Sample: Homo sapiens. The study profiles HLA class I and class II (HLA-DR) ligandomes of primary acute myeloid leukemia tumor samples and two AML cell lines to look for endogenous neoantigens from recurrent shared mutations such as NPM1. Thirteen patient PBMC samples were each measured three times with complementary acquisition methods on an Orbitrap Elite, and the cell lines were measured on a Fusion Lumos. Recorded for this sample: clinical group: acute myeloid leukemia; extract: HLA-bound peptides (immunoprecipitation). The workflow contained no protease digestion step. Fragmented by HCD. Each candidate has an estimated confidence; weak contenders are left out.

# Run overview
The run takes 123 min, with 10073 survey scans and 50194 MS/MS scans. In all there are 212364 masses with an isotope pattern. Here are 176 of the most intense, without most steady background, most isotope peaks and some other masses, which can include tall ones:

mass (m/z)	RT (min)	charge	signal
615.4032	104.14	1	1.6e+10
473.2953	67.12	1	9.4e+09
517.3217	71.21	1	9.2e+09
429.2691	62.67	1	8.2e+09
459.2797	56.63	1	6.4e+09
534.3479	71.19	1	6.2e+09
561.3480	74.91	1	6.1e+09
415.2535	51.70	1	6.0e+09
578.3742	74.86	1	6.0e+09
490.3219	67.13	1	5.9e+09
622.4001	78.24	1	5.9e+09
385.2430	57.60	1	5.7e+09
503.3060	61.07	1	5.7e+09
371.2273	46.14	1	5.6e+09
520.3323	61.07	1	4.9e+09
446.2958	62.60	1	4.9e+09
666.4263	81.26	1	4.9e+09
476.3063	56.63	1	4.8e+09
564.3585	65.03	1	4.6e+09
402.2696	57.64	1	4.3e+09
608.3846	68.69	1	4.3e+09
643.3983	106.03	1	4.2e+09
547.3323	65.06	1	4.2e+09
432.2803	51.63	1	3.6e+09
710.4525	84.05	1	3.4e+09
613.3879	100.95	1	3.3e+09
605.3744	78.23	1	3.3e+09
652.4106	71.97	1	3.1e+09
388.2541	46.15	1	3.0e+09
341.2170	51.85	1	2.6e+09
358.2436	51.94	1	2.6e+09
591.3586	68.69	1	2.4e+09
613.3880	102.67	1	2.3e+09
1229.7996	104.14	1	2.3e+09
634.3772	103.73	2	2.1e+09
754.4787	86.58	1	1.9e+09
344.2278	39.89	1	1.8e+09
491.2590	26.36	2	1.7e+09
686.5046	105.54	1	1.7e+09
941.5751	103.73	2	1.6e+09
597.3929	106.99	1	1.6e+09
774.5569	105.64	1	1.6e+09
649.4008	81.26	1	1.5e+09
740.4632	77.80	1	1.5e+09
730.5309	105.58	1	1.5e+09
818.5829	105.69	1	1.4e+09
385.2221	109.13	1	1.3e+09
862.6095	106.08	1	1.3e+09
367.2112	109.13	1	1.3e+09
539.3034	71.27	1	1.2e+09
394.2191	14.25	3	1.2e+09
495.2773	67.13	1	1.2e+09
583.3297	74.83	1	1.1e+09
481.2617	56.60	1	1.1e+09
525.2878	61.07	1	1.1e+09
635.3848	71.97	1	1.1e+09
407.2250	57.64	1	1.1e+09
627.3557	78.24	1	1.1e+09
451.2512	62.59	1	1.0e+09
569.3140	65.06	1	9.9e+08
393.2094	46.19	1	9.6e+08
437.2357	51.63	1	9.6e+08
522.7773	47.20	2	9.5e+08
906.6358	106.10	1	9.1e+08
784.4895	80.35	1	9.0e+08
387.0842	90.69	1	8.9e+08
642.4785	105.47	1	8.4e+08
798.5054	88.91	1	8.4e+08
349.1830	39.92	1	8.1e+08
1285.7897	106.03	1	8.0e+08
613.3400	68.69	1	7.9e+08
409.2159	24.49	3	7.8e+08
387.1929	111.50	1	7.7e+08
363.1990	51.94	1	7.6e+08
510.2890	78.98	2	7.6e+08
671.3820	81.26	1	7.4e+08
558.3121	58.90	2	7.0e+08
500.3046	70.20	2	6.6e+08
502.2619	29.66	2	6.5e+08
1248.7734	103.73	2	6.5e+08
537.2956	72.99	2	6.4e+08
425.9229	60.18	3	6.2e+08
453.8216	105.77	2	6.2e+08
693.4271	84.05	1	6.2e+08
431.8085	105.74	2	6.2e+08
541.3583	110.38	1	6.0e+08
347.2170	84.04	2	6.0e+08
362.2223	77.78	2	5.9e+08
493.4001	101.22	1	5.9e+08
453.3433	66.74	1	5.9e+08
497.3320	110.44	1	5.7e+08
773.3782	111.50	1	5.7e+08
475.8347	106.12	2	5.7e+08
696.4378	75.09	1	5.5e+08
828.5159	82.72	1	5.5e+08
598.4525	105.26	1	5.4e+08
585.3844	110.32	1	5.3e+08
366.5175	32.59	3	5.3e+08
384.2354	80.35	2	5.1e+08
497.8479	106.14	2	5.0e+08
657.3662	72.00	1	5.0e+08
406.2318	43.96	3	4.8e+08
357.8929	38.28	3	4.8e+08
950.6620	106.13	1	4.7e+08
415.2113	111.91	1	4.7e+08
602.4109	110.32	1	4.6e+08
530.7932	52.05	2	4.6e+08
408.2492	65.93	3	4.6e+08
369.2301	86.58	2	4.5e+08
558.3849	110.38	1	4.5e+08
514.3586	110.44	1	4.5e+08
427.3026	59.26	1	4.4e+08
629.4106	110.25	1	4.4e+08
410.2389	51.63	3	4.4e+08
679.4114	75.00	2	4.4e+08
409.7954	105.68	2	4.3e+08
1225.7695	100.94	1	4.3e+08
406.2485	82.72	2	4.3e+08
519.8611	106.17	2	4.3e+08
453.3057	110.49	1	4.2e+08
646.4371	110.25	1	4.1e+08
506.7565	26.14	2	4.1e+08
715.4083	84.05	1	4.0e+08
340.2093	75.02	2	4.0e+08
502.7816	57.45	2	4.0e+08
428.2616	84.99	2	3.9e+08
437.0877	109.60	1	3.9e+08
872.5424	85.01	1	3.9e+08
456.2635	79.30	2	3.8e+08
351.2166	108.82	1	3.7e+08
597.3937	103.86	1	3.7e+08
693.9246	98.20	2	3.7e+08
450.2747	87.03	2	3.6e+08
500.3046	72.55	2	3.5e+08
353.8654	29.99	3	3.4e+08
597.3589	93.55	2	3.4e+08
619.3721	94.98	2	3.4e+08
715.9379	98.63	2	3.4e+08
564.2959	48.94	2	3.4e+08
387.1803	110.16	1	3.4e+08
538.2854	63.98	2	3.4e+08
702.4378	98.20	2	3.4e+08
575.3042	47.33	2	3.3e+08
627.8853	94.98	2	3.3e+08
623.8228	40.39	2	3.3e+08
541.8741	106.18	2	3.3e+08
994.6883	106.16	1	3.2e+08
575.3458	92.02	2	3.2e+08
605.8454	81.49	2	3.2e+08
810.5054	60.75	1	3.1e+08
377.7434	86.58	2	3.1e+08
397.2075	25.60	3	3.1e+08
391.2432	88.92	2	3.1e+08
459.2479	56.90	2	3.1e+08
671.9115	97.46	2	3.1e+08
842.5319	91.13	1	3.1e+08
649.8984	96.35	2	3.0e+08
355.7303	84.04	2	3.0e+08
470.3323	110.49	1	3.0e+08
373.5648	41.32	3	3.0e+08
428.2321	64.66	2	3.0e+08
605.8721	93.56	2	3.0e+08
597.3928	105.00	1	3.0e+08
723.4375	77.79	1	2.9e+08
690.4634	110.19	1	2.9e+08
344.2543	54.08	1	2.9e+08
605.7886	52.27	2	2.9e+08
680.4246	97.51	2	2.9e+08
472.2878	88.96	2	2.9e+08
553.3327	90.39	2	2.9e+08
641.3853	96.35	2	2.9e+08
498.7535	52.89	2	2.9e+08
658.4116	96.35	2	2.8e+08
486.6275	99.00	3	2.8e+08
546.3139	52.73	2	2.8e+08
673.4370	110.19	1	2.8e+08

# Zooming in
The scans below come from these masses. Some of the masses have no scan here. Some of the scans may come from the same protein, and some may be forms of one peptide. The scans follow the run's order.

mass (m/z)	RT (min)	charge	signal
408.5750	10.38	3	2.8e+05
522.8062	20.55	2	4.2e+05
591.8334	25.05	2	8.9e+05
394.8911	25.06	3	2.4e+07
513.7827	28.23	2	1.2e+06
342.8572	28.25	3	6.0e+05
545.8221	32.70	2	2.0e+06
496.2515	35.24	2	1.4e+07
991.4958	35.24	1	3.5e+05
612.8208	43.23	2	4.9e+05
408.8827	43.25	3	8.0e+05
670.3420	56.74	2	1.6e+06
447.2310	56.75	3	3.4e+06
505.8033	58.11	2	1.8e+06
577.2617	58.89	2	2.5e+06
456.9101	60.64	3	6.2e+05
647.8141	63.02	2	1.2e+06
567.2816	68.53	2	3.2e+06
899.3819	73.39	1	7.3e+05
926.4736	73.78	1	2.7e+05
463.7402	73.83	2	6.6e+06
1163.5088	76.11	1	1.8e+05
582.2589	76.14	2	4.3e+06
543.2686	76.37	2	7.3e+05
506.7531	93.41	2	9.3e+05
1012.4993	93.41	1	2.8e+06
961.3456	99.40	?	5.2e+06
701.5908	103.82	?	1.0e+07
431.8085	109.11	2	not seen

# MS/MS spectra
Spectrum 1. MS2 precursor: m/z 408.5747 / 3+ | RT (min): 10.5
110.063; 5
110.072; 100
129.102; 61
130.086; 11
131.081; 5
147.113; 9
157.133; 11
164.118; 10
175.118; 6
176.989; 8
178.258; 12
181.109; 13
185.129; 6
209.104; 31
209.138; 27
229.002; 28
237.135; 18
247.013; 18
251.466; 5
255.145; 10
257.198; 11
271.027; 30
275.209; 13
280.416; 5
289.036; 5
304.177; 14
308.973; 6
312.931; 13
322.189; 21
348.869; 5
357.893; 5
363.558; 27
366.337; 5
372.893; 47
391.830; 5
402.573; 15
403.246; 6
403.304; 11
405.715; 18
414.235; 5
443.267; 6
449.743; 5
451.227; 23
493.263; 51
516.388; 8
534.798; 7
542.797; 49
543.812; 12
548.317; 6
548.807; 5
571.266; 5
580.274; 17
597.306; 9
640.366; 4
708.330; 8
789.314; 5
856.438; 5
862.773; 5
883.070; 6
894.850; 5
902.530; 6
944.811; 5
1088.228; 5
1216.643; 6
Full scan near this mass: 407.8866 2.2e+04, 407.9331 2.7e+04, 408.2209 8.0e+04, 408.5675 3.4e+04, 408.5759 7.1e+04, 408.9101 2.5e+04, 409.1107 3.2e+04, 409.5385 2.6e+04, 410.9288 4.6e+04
Assignments:
m/z 147.113: y1 +K
m/z 275.209: y2 +K
m/z 403.304: y3 +K
m/z 516.388: y4 +I
m/z 902.530: y7 +EEQ
m/z 209.104: b2 +HA
m/z 322.189: b3 +I
m/z 451.227: b4 +E
m/z 580.274: b5 +E
m/z 708.330: b6 +Q
m/z 129.102: y1-H2O
m/z 130.086: y1-NH3
m/z 257.198: y2-H2O
m/z 304.177: b3-H2O
m/z 181.109: a2
m/z 402.573: p-H2O 3+
m/z 110.072: immonium H
Sequence: HAIEEQIKKK - near certain
Protein: Probable ATP-dependent RNA helicase DDX49 (DDX49, Q9Y6V7)

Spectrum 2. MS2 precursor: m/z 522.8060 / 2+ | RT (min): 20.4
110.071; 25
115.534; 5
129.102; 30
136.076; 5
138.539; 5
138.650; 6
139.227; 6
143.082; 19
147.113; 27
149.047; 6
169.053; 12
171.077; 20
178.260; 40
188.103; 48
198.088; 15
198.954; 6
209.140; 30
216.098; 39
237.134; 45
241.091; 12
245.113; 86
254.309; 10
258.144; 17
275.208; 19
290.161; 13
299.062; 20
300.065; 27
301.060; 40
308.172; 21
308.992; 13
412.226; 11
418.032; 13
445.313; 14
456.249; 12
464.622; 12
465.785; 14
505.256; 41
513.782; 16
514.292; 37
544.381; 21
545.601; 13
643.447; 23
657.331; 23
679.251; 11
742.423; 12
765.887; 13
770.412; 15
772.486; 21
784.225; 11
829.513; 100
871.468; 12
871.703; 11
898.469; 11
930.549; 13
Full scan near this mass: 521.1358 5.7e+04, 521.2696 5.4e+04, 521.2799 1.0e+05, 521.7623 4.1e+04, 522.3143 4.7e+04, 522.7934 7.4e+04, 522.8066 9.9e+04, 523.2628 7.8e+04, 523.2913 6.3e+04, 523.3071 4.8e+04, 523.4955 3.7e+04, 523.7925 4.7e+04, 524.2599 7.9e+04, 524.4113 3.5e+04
Assignments:
m/z 147.113: y1 +K
m/z 275.208: y2 +K
m/z 445.313: y4 +AV
m/z 544.381: y5 +V
m/z 643.447: y6 +V
m/z 772.486: y7 +E
m/z 829.513: y8 +G
m/z 930.549: y9 +T
m/z 465.785: y9 2+
m/z 216.098: b2 +NT
m/z 770.412: b8
m/z 129.102: y1-H2O
m/z 198.088: b2-H2O
m/z 188.103: a2
m/z 514.292: p-NH3 2+
Sequence: NTGEVVAVKK - near certain
Protein: Tyrosine-protein kinase JAK2 (JAK2, O60674)

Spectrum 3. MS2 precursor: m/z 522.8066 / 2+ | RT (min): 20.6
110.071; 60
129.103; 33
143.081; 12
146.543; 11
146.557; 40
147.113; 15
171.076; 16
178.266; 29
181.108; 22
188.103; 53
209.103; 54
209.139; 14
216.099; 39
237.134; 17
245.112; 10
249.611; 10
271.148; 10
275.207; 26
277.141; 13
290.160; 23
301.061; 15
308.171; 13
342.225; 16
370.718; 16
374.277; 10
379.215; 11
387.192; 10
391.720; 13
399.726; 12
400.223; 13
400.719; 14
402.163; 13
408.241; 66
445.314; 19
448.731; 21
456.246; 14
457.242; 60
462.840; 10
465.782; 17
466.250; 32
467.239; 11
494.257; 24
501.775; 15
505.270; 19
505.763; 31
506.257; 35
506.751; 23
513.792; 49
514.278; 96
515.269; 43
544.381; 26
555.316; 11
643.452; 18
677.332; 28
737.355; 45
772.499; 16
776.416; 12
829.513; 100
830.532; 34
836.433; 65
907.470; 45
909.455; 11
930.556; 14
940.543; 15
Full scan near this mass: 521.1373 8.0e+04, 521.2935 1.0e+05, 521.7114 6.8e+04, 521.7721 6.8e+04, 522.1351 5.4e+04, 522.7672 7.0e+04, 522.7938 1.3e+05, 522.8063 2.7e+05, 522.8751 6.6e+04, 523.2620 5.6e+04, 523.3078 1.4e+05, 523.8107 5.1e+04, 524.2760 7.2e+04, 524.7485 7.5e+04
The same precursor as scan 2 and at about the same time. The peaks in common include that scan's y2, y4, y5, y6, y7, y8, y9 and y9 2+.
Assignments:
m/z 147.113: y1 +K
m/z 275.207: y2 +K
m/z 374.277: y3 +V
m/z 445.314: y4 +A
m/z 544.381: y5 +V
m/z 643.452: y6 +V
m/z 772.499: y7 +E
m/z 829.513: y8 +G
m/z 930.556: y9 +T
m/z 465.782: y9 2+
m/z 216.099: b2 +NT
m/z 402.163: b4 +GE
m/z 129.103: y1-H2O
m/z 188.103: a2
m/z 513.792: p-H2O 2+
Sequence: NTGEVVAVKK - near certain
Protein: Tyrosine-protein kinase JAK2 (JAK2, O60674)

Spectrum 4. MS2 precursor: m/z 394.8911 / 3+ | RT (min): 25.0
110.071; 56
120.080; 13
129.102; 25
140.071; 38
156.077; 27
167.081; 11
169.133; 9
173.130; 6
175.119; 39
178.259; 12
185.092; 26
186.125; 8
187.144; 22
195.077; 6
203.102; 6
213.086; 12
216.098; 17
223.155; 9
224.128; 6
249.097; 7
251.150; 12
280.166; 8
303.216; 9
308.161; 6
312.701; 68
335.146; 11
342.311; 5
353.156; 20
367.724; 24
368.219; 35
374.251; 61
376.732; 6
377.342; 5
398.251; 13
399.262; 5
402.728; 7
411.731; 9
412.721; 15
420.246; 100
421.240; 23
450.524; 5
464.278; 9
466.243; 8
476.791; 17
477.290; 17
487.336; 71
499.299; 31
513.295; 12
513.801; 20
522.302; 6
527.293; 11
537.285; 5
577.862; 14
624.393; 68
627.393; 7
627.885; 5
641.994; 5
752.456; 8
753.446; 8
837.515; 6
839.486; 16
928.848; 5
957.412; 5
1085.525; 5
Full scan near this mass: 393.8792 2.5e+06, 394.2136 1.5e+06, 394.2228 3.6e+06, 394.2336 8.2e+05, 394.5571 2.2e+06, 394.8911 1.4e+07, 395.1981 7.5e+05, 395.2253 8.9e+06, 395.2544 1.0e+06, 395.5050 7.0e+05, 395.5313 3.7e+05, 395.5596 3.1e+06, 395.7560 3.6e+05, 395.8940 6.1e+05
Assignments:
m/z 175.119: y1 +R
m/z 303.216: y2 +K
m/z 374.251: y3 +A
m/z 487.336: y4 +I
m/z 624.393: y5 +H
m/z 312.701: y5 2+
m/z 752.456: y6 +Q
m/z 376.732: y6 2+
m/z 839.486: y7 +S
m/z 420.246: y7 2+
m/z 476.791: y8 2+ +I
m/z 368.219: y6-NH3 2+
m/z 411.731: y7-NH3 2+
m/z 213.086: b2-H2O
m/z 203.102: a2
m/z 216.098: int(SQ)
m/z 223.155: int(HI-CO)
m/z 251.150: int(HI)
m/z 335.146: int(SQH-H2O)
m/z 353.156: int(SQH)
m/z 466.243: int(ISQH)
m/z 110.071: immonium H
m/z 477.290: y8 2+ iso1
Sequence: ETISQHIAKR - near certain
Protein: Globoside alpha-1,3-N-acetylgalactosaminyltransferase 1 (GBGT1, Q8N5D6)

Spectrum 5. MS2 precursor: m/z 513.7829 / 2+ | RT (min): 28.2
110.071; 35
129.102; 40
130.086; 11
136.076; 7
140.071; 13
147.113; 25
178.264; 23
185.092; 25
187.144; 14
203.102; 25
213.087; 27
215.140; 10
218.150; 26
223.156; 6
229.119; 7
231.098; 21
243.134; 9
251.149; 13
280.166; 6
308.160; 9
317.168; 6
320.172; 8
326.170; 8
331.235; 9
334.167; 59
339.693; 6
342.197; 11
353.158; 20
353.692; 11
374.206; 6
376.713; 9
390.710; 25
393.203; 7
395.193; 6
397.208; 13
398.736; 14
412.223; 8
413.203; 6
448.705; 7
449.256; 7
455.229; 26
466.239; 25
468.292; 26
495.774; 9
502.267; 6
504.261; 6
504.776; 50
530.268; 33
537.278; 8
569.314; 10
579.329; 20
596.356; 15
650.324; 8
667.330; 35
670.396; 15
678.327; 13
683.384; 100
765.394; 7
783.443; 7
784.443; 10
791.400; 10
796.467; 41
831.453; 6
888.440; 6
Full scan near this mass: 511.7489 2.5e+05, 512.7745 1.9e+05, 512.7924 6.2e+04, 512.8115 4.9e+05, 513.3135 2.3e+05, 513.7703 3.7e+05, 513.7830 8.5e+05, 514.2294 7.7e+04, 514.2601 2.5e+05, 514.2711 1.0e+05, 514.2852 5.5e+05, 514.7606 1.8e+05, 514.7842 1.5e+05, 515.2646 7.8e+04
Compared with scan 4, this peptide measures about 156.10 Da lighter. Shifted by that mass: that scan's y2 to 147.113 (y1 here), y3 to 218.150 (y2 here), y4 to 331.235 (y3 here), y5 to 468.292 (y4 here), y6 to 596.356 (y5 here).
Assignments:
m/z 147.113: y1 +K
m/z 218.150: y2 +A
m/z 331.235: y3 +I
m/z 468.292: y4 +H
m/z 596.356: y5 +Q
m/z 683.384: y6 +S
m/z 342.197: y6 2+
m/z 796.467: y7 +I
m/z 398.736: y7 2+
m/z 449.256: y8 2+ +T
m/z 231.098: b2 +ET
m/z 129.102: y1-H2O
m/z 130.086: y1-NH3
m/z 579.329: y5-NH3
m/z 213.087: b2-H2O
m/z 326.170: b3-H2O
m/z 413.203: b4-H2O
m/z 678.327: b6-H2O
m/z 791.400: b7-H2O
m/z 203.102: a2
m/z 504.776: p-H2O 2+
m/z 187.144: int(TI-CO)
m/z 215.140: int(TI)
m/z 223.156: int(HI-CO)
m/z 251.149: int(HI)
m/z 353.158: int(SQH)
m/z 466.239: int(ISQH)
m/z 110.071: immonium H
Sequence: ETISQHIAK - near certain
Protein: Globoside alpha-1,3-N-acetylgalactosaminyltransferase 1 (GBGT1, Q8N5D6)

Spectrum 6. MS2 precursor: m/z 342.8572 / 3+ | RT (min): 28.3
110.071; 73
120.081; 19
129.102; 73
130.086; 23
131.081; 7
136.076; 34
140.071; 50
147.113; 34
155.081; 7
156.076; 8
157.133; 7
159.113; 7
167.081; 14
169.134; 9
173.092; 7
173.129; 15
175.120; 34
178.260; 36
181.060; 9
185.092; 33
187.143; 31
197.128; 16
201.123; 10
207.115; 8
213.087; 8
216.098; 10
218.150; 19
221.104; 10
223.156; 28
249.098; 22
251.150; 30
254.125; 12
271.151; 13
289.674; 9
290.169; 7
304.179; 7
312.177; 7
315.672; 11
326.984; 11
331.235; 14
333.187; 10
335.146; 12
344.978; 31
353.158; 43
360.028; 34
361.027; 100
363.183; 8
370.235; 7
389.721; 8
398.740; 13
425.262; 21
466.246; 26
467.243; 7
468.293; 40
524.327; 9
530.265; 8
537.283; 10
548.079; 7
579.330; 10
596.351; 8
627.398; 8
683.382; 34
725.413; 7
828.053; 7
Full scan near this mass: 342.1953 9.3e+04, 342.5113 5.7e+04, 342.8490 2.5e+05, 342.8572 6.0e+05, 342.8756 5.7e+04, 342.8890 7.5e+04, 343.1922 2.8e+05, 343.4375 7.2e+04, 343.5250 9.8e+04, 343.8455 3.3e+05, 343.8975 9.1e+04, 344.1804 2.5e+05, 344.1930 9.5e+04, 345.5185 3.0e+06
The same neutral mass as scan 5, at another charge and at about the same time. Recurring here: scan 5's y1, y2, y3, y4, y5, y6 and y7 2+.
Assignments:
m/z 147.113: y1 +K
m/z 218.150: y2 +A
m/z 331.235: y3 +I
m/z 468.293: y4 +H
m/z 596.351: y5 +Q
m/z 683.382: y6 +S
m/z 398.740: y7 2+ +I
m/z 129.102: y1-H2O
m/z 130.086: y1-NH3
m/z 201.123: y2-NH3
m/z 579.330: y5-NH3
m/z 290.169: y5-NH3 2+
m/z 333.187: y6-H2O 2+
m/z 213.087: b2-H2O
m/z 335.146: int(SQH-H2O)
m/z 353.158: int(SQH)
m/z 110.071: immonium H
Sequence: ETISQHIAK - near certain
Protein: Globoside alpha-1,3-N-acetylgalactosaminyltransferase 1 (GBGT1, Q8N5D6)

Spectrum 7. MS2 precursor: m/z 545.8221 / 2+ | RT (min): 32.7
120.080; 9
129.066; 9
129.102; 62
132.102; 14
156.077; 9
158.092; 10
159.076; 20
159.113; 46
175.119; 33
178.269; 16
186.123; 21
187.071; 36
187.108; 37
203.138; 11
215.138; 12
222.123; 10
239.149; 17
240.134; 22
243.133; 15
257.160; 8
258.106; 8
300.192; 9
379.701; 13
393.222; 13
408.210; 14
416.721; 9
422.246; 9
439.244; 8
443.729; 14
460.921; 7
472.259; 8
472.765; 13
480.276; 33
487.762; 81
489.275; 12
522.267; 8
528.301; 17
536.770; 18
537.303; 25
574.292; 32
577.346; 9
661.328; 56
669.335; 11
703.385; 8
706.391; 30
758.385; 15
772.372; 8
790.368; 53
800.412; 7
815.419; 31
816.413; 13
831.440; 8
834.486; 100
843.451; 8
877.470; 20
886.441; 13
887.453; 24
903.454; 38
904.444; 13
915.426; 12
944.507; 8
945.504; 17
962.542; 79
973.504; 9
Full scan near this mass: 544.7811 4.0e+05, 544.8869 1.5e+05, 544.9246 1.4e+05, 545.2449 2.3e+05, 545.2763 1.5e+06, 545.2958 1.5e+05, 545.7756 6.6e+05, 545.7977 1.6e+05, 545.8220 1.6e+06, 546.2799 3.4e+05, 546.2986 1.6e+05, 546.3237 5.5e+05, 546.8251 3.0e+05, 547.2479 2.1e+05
Assignments:
m/z 132.102: y1 +L
m/z 203.138: y2 +A
m/z 577.346: y5 +RFA
m/z 706.391: y6 +E
m/z 834.486: y7 +K
m/z 962.542: y8 +Q
m/z 257.160: b2 +KQ
m/z 480.276: b8 2+
m/z 945.504: y8-NH3
m/z 472.765: y8-H2O 2+
m/z 239.149: b2-H2O
m/z 240.134: b2-NH3
m/z 537.303: p-NH3 2+
m/z 120.080: immonium F
Sequence: KQKERFAAL - very likely
Protein: Probable ATP-dependent RNA helicase DDX49 (DDX49, Q9Y6V7)

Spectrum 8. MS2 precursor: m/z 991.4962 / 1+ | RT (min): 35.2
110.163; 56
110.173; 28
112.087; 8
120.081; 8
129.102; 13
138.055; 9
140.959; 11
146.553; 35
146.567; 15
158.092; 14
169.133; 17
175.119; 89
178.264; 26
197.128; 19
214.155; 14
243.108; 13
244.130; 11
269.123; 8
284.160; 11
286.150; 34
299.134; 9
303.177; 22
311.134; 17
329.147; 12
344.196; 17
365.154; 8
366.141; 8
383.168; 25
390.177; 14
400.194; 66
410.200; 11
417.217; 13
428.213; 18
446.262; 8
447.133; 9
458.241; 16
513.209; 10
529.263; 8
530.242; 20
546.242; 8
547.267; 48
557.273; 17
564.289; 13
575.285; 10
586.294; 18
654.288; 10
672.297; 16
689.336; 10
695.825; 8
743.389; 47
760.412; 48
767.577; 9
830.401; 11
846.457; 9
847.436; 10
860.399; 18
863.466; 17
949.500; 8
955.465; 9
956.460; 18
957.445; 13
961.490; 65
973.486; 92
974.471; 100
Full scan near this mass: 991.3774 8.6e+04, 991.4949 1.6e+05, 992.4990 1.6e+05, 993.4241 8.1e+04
Assignments:
m/z 175.119: y1 +R
m/z 303.177: y2 +Q
m/z 417.217: y3 +N
m/z 564.289: y4 +F
m/z 760.412: y6 +PV
m/z 847.436: y7 +S
m/z 329.147: b4
m/z 428.213: b5 +V
m/z 575.285: b6 +F
m/z 689.336: b7 +N
m/z 547.267: y4-NH3
m/z 743.389: y6-NH3
m/z 830.401: y7-NH3
m/z 311.134: b4-H2O
m/z 410.200: b5-H2O
m/z 557.273: b6-H2O
m/z 672.297: b7-NH3
m/z 973.486: p-H2O
m/z 974.471: p-NH3
m/z 169.133: int(PV-CO)
m/z 197.128: int(PV)
m/z 243.108: int(NQ)
m/z 284.160: int(SPV)
m/z 344.196: int(PVF)
m/z 390.177: int(FNQ)
m/z 458.241: int(PVFN)
m/z 112.087: immonium R-NH3
m/z 120.081: immonium F
Sequence: GSSPVFNQR - near certain
Protein: STAGA complex 65 subunit gamma (SUPT7L, O94864)

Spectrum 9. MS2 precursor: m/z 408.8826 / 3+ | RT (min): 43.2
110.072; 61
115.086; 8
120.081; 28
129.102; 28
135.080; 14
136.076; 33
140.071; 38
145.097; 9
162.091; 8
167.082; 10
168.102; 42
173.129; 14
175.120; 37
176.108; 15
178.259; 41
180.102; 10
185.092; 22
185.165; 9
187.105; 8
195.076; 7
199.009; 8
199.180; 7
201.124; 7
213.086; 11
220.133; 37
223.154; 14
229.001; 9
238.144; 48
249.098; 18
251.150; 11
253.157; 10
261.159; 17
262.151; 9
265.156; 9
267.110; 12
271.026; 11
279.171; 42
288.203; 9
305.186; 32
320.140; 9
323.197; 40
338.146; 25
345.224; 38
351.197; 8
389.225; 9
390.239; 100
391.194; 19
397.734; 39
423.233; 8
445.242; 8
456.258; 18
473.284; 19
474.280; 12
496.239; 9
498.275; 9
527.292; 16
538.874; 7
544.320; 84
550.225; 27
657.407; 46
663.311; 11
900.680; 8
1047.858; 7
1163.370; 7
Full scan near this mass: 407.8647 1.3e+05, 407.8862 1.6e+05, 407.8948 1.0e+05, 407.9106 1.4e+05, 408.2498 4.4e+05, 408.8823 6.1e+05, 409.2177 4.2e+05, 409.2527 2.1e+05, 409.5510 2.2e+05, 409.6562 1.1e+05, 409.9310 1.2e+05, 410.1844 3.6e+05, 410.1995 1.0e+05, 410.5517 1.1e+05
Assignments:
m/z 175.120: y1 +R
m/z 288.203: y2 +L
m/z 345.224: y3 +G
m/z 473.284: y4 +Q
m/z 544.320: y5 +A
m/z 657.407: y6 +I
m/z 397.734: y7 2+ +H
m/z 456.258: y4-NH3
m/z 527.292: y5-NH3
m/z 389.225: y7-NH3 2+
m/z 213.086: b2-H2O
m/z 550.225: b5-H2O
m/z 663.311: b6-H2O
m/z 338.146: int(AEH)
m/z 110.072: immonium H
Sequence: ETAEHIAQGLR - near certain
Protein: Tyrosine-protein kinase BTK (BTK, Q06187)

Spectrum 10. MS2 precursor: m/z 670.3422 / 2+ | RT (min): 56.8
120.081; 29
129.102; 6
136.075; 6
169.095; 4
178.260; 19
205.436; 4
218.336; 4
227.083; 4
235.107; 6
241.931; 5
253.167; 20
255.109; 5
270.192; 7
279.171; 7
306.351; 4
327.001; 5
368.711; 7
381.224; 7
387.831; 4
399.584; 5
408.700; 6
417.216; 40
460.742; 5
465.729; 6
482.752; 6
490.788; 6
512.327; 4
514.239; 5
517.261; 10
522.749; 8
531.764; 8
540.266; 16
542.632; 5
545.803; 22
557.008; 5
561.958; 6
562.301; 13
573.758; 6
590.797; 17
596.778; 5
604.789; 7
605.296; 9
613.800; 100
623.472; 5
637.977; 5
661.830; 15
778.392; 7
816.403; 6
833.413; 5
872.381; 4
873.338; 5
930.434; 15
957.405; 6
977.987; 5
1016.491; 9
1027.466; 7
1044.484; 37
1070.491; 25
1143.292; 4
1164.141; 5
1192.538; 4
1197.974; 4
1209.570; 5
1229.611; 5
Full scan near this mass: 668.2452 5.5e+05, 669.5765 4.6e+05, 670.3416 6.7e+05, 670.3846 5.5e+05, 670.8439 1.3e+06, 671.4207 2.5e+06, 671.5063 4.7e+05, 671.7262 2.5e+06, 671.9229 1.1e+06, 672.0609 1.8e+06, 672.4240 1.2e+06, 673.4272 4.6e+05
Assignments:
m/z 279.171: y2 +FL
m/z 778.392: y6
m/z 1070.491: y8 +YE
m/z 613.800: y9 2+ +R
m/z 270.192: b2 +IR
m/z 562.301: b4 +YE
m/z 417.216: b6 2+ +RD
m/z 604.789: b9 2+ +NNF
m/z 1209.570: y9-NH3
m/z 253.167: b2-NH3
m/z 816.403: b6-NH3
m/z 408.700: b6-NH3 2+
m/z 930.434: b7-NH3
m/z 465.729: b7-NH3 2+
m/z 1044.484: b8-NH3
m/z 522.749: b8-NH3 2+
m/z 661.830: p-NH3 2+
m/z 120.081: immonium F
m/z 136.075: immonium Y
m/z 605.296: b9 2+ iso1
Sequence: IRYERDNNFL - very likely
Protein: Protein N-lysine methyltransferase METTL21A (METTL21A, Q8WXB1)

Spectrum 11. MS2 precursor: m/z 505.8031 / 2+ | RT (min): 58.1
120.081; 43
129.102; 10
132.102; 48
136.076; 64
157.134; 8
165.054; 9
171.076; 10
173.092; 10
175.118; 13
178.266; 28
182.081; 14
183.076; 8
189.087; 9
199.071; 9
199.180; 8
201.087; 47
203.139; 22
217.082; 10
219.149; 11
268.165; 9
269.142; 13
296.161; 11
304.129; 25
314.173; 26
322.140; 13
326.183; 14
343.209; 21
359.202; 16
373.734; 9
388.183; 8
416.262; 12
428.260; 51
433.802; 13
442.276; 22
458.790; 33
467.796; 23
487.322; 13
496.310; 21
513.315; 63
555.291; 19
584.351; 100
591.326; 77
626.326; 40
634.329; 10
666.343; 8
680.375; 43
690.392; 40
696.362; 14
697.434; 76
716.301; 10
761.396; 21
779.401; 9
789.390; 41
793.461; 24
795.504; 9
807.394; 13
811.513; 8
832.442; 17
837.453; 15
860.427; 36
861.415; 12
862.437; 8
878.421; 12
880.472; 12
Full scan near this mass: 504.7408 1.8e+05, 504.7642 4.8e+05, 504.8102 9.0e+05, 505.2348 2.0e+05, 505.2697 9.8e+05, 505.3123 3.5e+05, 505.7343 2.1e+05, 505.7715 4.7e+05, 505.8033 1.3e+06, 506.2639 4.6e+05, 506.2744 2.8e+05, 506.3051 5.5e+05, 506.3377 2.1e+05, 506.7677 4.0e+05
Assignments:
m/z 175.118: y1 +R
m/z 343.209: y3 +PA
m/z 442.276: y4 +V
m/z 513.315: y5 +A
m/z 584.351: y6 +A
m/z 697.434: y7 +L
m/z 201.087: b2 +EA
m/z 314.173: b3 +I
m/z 326.183: y3-NH3
m/z 183.076: b2-H2O
m/z 296.161: b3-H2O
m/z 173.092: a2
m/z 268.165: int(AVP)
Sequence: EAILAAVPAR - near certain
Protein: Probable ATP-dependent RNA helicase DDX49 (DDX49, Q9Y6V7)

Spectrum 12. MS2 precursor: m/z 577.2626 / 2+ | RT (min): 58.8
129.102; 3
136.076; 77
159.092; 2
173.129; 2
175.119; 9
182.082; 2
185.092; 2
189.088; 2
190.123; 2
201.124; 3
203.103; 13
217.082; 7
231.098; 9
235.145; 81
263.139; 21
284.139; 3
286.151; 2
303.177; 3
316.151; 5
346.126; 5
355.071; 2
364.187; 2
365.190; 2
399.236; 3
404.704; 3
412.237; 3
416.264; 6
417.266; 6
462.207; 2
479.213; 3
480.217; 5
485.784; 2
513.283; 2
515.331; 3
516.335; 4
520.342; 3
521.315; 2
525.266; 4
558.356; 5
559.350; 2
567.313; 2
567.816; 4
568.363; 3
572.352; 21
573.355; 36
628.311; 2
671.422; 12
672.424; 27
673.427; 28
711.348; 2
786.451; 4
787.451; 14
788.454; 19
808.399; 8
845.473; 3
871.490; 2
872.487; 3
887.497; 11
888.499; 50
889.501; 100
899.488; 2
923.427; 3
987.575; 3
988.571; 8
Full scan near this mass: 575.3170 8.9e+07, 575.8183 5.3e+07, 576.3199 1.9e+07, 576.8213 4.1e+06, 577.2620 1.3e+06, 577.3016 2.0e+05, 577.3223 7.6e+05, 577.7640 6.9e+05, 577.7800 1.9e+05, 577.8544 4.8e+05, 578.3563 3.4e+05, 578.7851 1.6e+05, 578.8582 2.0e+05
Assignments:
m/z 182.082: y1 +Y
m/z 525.266: y4 +KTN
m/z 263.139: y4 2+
m/z 711.348: y5 +W
m/z 808.399: y6 +P
m/z 404.704: y6 2+
m/z 923.427: y7 +D
m/z 231.098: b2 +TE
m/z 346.126: b3 +D
m/z 203.103: a2
m/z 412.237: int(PWK)
m/z 513.283: int(PWKT)
m/z 136.076: immonium Y
m/z 159.092: immonium W
Sequence: TEDPWKTNY - near certain
Protein: S-formylglutathione hydrolase (ESD, P10768)

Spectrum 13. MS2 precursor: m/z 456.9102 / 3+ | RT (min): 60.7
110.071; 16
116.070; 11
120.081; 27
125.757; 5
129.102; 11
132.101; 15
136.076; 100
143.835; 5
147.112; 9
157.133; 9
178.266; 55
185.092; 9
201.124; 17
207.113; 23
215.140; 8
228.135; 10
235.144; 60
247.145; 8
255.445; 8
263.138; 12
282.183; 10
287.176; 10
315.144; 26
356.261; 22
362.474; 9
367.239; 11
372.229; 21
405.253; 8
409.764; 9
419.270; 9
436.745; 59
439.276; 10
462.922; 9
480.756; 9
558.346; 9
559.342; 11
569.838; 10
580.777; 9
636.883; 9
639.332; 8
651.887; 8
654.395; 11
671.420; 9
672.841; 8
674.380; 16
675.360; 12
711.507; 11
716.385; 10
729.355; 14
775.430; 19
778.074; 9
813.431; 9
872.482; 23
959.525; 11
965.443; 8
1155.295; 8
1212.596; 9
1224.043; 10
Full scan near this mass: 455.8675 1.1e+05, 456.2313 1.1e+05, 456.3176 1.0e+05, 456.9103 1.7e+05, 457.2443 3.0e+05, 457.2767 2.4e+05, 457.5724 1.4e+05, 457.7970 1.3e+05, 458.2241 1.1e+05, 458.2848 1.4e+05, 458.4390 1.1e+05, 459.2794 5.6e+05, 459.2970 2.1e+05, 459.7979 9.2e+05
Assignments:
m/z 147.112: y1 +K
m/z 674.380: y5
m/z 775.430: y6 +T
m/z 872.482: y7 +P
m/z 436.745: y7 2+
m/z 263.138: b2 +YV
m/z 129.102: y1-H2O
m/z 235.144: a2
m/z 120.081: immonium F
m/z 136.076: immonium Y
Sequence: YVFSPTEELRK - near certain
Protein: Tyrosine-protein kinase BTK (BTK, Q06187)

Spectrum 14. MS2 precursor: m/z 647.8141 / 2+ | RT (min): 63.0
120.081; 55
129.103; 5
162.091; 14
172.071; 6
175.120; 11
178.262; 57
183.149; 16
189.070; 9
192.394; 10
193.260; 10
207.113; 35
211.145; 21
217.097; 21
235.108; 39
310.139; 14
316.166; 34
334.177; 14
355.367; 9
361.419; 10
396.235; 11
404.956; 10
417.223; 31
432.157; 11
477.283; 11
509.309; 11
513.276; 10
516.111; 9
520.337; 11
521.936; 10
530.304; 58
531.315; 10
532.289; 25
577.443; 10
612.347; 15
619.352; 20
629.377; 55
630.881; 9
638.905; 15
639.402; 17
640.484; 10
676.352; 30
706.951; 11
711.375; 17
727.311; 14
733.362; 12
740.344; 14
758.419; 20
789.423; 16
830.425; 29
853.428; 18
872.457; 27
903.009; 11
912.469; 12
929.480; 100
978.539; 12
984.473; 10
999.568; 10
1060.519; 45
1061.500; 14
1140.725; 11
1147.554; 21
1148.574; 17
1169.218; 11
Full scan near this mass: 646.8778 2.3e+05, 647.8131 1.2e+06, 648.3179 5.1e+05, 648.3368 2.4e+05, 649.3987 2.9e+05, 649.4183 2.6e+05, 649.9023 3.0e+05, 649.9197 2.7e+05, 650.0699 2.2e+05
Assignments:
m/z 175.120: y1 +R
m/z 417.223: y3 +QN
m/z 530.304: y4 +L
m/z 629.377: y5 +V
m/z 758.419: y6 +E
m/z 872.457: y7 +N
m/z 929.480: y8 +G
m/z 1060.519: y9 +M
m/z 1147.554: y10 +S
m/z 235.108: b2 +FS
m/z 513.276: y4-NH3
m/z 612.347: y5-NH3
m/z 217.097: b2-H2O
m/z 207.113: a2
m/z 172.071: int(GN)
m/z 189.070: int(MG)
m/z 432.157: int(MGNE)
m/z 120.081: immonium F
Sequence: FSMGNEVLQNR - near certain
Protein: Vacuolar protein sorting-associated protein 16 homolog (VPS16, Q9H269)

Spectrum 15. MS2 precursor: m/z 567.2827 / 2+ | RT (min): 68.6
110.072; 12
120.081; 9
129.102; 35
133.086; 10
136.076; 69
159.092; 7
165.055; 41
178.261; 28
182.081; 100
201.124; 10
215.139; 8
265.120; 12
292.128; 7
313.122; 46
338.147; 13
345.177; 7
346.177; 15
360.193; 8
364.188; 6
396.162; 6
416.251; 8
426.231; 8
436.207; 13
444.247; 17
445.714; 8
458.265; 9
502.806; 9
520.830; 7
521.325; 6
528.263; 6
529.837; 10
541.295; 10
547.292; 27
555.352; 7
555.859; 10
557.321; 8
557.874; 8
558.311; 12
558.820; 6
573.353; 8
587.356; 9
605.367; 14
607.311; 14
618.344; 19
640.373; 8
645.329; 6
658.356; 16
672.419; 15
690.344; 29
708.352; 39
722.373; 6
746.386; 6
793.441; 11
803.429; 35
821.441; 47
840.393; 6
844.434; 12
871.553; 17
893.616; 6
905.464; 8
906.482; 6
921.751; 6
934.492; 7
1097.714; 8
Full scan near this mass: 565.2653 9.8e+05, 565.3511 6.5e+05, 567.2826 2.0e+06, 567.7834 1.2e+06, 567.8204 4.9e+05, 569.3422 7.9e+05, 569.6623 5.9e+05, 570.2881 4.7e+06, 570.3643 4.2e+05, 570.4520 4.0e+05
Assignments:
m/z 182.081: y1 +Y
m/z 313.122: y2 +M
m/z 345.177: b3 +SEK
m/z 444.247: b4 +V
m/z 607.311: b5 +Y
m/z 708.352: b6 +T
m/z 821.441: b7 +I
m/z 426.231: b4-H2O
m/z 690.344: b6-H2O
m/z 803.429: b7-H2O
m/z 416.251: a4
m/z 793.441: a7
m/z 215.139: int(TI)
m/z 265.120: int(YT)
m/z 346.177: int(TIM)
m/z 364.188: int(VYT)
m/z 136.076: immonium Y
Sequence: SEKVYTIMY - near certain
Protein: Tyrosine-protein kinase BTK (BTK, Q06187)

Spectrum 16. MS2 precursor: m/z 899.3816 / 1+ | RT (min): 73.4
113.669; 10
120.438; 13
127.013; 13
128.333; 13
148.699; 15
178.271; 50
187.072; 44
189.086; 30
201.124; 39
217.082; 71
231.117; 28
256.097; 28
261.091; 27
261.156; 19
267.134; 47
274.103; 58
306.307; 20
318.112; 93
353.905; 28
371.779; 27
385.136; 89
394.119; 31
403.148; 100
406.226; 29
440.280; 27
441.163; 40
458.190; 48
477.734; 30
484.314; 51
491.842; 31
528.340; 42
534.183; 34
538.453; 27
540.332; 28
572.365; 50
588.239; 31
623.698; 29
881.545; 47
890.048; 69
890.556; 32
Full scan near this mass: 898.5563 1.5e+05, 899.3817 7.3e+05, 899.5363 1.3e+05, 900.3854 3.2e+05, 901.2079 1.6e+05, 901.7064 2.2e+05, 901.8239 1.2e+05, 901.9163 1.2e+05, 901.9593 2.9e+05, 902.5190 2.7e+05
Assignments:
m/z 267.134: y2 +TF
m/z 217.082: b2 +SE
m/z 274.103: b3 +G
m/z 403.148: b4 +E
m/z 534.183: b5 +M
m/z 385.136: b4-H2O
m/z 189.086: a2
m/z 318.112: int(GEM)
Sequence: SEGEMVTF - near certain
Protein: Bifunctional glutamate/proline--tRNA ligase (EPRS1, P07814)

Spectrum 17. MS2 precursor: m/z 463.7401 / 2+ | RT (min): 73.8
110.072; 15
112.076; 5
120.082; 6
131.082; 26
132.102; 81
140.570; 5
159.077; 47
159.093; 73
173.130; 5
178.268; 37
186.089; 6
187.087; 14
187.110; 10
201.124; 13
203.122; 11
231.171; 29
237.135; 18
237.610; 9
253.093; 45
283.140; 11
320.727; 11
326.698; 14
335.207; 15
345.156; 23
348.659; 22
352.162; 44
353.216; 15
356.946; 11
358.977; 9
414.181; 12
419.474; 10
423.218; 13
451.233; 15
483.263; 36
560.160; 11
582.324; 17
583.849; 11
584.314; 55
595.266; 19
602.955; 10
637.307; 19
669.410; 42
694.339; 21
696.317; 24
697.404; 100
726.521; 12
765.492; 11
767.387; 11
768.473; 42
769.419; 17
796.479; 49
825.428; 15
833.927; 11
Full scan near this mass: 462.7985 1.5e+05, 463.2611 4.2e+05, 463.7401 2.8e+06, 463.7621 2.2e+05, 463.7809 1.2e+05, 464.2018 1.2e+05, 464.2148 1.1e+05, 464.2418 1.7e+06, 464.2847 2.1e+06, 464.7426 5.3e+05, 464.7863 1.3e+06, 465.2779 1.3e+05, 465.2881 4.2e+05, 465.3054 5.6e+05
Assignments:
m/z 132.102: y1 +L
m/z 231.171: y2 +V
m/z 483.263: y4 +HD
m/z 582.324: y5 +V
m/z 825.428: y7 +GW
m/z 159.077: b2 +TG
m/z 345.156: b3 +W
m/z 696.317: b6 +VHD
m/z 348.659: b6 2+
m/z 131.082: a2
m/z 352.162: int(VHD)
m/z 423.218: int(WVH)
m/z 451.233: int(VHDV)
m/z 110.072: immonium H
m/z 159.093: immonium W
Sequence: TGWVHDVL - near certain
Protein: Dipeptidyl peptidase 1 (CTSC, P53634)

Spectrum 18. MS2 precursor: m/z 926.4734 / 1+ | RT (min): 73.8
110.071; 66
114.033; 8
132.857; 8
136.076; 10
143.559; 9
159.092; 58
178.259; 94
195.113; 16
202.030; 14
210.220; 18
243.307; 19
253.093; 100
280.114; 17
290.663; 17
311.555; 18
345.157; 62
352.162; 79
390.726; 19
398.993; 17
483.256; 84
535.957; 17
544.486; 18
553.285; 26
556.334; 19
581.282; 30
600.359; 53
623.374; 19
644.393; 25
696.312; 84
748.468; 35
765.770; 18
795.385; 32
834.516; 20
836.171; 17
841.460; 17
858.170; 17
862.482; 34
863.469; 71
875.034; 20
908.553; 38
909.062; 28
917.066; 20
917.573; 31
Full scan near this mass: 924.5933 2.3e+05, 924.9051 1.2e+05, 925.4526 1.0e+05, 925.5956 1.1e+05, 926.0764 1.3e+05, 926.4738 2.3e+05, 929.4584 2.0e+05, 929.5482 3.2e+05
The same neutral mass as scan 17, in a different charge state and at about the same time. The peaks in common include that scan's b3, b6 and y4.
Assignments:
m/z 483.256: y4
m/z 345.157: b3 +TGW
m/z 581.282: b5 +VH
m/z 696.312: b6 +D
m/z 795.385: b7 +V
m/z 352.162: int(VHD)
m/z 110.071: immonium H
m/z 159.092: immonium W
Sequence: TGWVHDVL - near certain
Protein: Dipeptidyl peptidase 1 (CTSC, P53634)

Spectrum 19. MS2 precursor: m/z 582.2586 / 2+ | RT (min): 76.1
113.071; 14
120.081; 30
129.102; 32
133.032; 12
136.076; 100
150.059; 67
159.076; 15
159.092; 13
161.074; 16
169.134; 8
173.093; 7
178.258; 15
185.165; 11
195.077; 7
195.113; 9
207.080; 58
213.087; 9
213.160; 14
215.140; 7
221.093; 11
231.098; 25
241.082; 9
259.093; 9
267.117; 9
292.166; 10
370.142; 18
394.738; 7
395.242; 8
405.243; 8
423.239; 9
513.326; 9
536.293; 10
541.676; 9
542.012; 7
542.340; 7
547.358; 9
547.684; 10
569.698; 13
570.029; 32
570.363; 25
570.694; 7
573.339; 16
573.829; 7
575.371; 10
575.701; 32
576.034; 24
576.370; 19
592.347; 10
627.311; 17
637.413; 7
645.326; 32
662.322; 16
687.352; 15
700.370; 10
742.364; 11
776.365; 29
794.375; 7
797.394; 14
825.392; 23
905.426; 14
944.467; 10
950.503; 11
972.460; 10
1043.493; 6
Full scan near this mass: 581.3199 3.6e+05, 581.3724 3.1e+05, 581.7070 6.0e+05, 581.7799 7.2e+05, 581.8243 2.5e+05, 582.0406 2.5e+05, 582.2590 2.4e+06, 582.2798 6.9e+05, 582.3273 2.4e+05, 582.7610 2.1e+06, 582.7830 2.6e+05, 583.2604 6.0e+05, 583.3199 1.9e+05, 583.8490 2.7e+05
Assignments:
m/z 150.059: y1 +M
m/z 207.080: y2 +G
m/z 370.142: y3 +Y
m/z 742.364: y6 +KLM
m/z 905.426: y7 +Y
m/z 259.093: b2 +EE
m/z 794.375: b6
m/z 241.082: b2-H2O
m/z 267.117: b4-NH3 2+
m/z 645.326: b5-H2O
m/z 776.365: b6-H2O
m/z 231.098: a2
m/z 536.293: int(YKLM)
m/z 136.076: immonium Y
Sequence: EEYKLMYGM - near certain
Protein: Trafficking protein particle complex subunit 1 (TRAPPC1, Q9Y5R8)

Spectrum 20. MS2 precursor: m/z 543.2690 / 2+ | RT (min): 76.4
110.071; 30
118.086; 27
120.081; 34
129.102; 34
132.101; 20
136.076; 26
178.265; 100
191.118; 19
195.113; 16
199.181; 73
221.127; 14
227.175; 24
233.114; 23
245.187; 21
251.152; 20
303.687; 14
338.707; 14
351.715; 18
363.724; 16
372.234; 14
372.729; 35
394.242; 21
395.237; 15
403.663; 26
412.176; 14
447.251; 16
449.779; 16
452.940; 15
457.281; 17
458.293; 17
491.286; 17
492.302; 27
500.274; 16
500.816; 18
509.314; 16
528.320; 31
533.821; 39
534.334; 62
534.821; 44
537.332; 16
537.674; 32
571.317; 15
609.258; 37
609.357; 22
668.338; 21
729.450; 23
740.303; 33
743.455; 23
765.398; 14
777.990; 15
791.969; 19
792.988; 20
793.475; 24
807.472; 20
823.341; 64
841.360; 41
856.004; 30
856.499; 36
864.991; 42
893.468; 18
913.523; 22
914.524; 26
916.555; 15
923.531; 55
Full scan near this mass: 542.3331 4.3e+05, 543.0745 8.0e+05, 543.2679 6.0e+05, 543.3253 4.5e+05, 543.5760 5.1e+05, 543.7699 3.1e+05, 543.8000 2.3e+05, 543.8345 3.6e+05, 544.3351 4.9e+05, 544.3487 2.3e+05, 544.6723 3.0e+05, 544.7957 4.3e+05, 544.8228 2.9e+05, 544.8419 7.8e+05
Assignments:
m/z 132.101: y1 +L
m/z 245.187: y2 +L
m/z 251.152: b2 +HL
m/z 609.258: b5 +DDQ
m/z 740.303: b6 +M
m/z 841.360: b7 +T
m/z 227.175: y2-H2O
m/z 823.341: b7-H2O
m/z 412.176: b7-H2O 2+
m/z 110.071: immonium H
Sequence: HLDDQMTLL - near certain
Protein: Glucocorticoid receptor (NR3C1, P04150)

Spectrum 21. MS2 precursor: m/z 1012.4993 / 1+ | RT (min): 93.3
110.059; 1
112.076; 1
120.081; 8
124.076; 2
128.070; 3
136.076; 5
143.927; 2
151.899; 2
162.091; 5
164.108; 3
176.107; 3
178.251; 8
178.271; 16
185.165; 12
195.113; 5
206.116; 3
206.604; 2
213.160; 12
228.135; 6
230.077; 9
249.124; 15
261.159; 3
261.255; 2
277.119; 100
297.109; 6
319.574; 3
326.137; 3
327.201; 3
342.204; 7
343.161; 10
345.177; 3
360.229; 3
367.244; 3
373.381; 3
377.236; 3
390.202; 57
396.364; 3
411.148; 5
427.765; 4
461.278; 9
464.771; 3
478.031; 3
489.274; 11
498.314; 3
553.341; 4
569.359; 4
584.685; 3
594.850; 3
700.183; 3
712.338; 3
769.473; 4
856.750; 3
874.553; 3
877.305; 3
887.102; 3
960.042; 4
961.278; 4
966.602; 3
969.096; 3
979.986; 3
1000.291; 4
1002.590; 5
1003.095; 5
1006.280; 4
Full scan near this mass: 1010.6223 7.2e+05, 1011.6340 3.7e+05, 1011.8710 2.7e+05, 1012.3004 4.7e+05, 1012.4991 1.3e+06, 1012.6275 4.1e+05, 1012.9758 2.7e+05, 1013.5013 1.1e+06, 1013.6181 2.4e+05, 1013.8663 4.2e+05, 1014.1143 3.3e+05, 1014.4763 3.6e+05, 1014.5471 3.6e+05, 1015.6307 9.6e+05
Assignments:
m/z 297.109: y2 +DY
m/z 411.148: y3 +N
m/z 277.119: b2 +FE
m/z 390.202: b3 +I
m/z 489.274: b4 +V
m/z 249.124: a2
m/z 461.278: a4
m/z 185.165: int(IV-CO)
m/z 213.160: int(IV)
m/z 228.135: int(LN)
m/z 230.077: int(ND)
m/z 327.201: int(VLN)
m/z 342.204: int(EIV)
m/z 343.161: int(LND)
m/z 120.081: immonium F
m/z 136.076: immonium Y
Sequence: FEIVLNDY - near certain
Protein: Dipeptidyl peptidase 1 (CTSC, P53634)

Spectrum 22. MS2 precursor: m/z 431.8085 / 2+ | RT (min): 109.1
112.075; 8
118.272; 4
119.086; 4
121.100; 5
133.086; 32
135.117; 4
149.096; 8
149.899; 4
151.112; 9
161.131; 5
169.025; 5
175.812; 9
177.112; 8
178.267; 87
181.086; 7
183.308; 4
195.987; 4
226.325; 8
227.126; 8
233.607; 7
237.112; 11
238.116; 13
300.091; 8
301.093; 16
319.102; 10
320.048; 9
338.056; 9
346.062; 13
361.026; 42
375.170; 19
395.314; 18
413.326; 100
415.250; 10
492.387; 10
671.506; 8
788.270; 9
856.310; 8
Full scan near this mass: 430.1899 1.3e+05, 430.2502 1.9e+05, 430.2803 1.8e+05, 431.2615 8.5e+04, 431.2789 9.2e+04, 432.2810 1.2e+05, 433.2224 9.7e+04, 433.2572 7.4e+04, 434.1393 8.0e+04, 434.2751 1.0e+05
Assignments: -
Sequence: no peptide assigned

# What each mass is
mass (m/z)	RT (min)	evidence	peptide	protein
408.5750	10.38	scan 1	HAIEEQIKKK	DDX49
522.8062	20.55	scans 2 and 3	NTGEVVAVKK	JAK2
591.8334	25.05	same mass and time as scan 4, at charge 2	ETISQHIAKR	GBGT1
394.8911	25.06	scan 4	ETISQHIAKR	GBGT1
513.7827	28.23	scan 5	ETISQHIAK	GBGT1
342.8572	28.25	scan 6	ETISQHIAK	GBGT1
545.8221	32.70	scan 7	KQKERFAAL	DDX49
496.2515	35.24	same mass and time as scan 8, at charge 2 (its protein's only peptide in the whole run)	GSSPVFNQR	SUPT7L (rests on one peptide)
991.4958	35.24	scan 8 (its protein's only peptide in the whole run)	GSSPVFNQR	SUPT7L (rests on one peptide)
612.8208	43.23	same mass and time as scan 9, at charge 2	ETAEHIAQGLR	BTK
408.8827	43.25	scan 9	ETAEHIAQGLR	BTK
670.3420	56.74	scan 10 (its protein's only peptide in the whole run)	IRYERDNNFL	METTL21A (rests on one peptide)
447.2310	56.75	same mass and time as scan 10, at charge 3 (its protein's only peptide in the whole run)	IRYERDNNFL	METTL21A (rests on one peptide)
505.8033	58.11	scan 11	EAILAAVPAR	DDX49
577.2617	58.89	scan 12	TEDPWKTNY	ESD
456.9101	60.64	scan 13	YVFSPTEELRK	BTK
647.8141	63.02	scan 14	FSMGNEVLQNR	VPS16
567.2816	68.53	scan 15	SEKVYTIMY	BTK
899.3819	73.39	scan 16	SEGEMVTF	EPRS1
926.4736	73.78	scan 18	TGWVHDVL	CTSC
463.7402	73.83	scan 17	TGWVHDVL	CTSC
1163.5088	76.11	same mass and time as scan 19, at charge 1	EEYKLMYGM	TRAPPC1
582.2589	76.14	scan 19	EEYKLMYGM	TRAPPC1
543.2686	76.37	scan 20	HLDDQMTLL	NR3C1
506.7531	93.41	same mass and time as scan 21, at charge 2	FEIVLNDY	CTSC
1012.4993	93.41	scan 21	FEIVLNDY	CTSC
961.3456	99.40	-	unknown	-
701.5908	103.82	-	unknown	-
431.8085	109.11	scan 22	unknown	-

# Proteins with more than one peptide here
- Scans 1, 7 and 11: 3 peptides of Probable ATP-dependent RNA helicase DDX49 (DDX49, Q9Y6V7). These scans cover residues 170-179, 283-291 and 361-370 of its 483 residues.
- Scans 4, 5 and 6: 2 peptides of Globoside alpha-1,3-N-acetylgalactosaminyltransferase 1 (GBGT1, Q8N5D6). These scans cover residues 185-194 of its 347 residues.
- Scans 9, 13 and 15: 3 peptides of Tyrosine-protein kinase BTK (BTK, Q06187). These scans cover residues 112-122, 605-615 and 623-631 of its 659 residues.
- Scans 17, 18 and 21: 2 peptides of Dipeptidyl peptidase 1 (CTSC, P53634). These scans cover residues 92-99 and 123-130 of its 463 residues.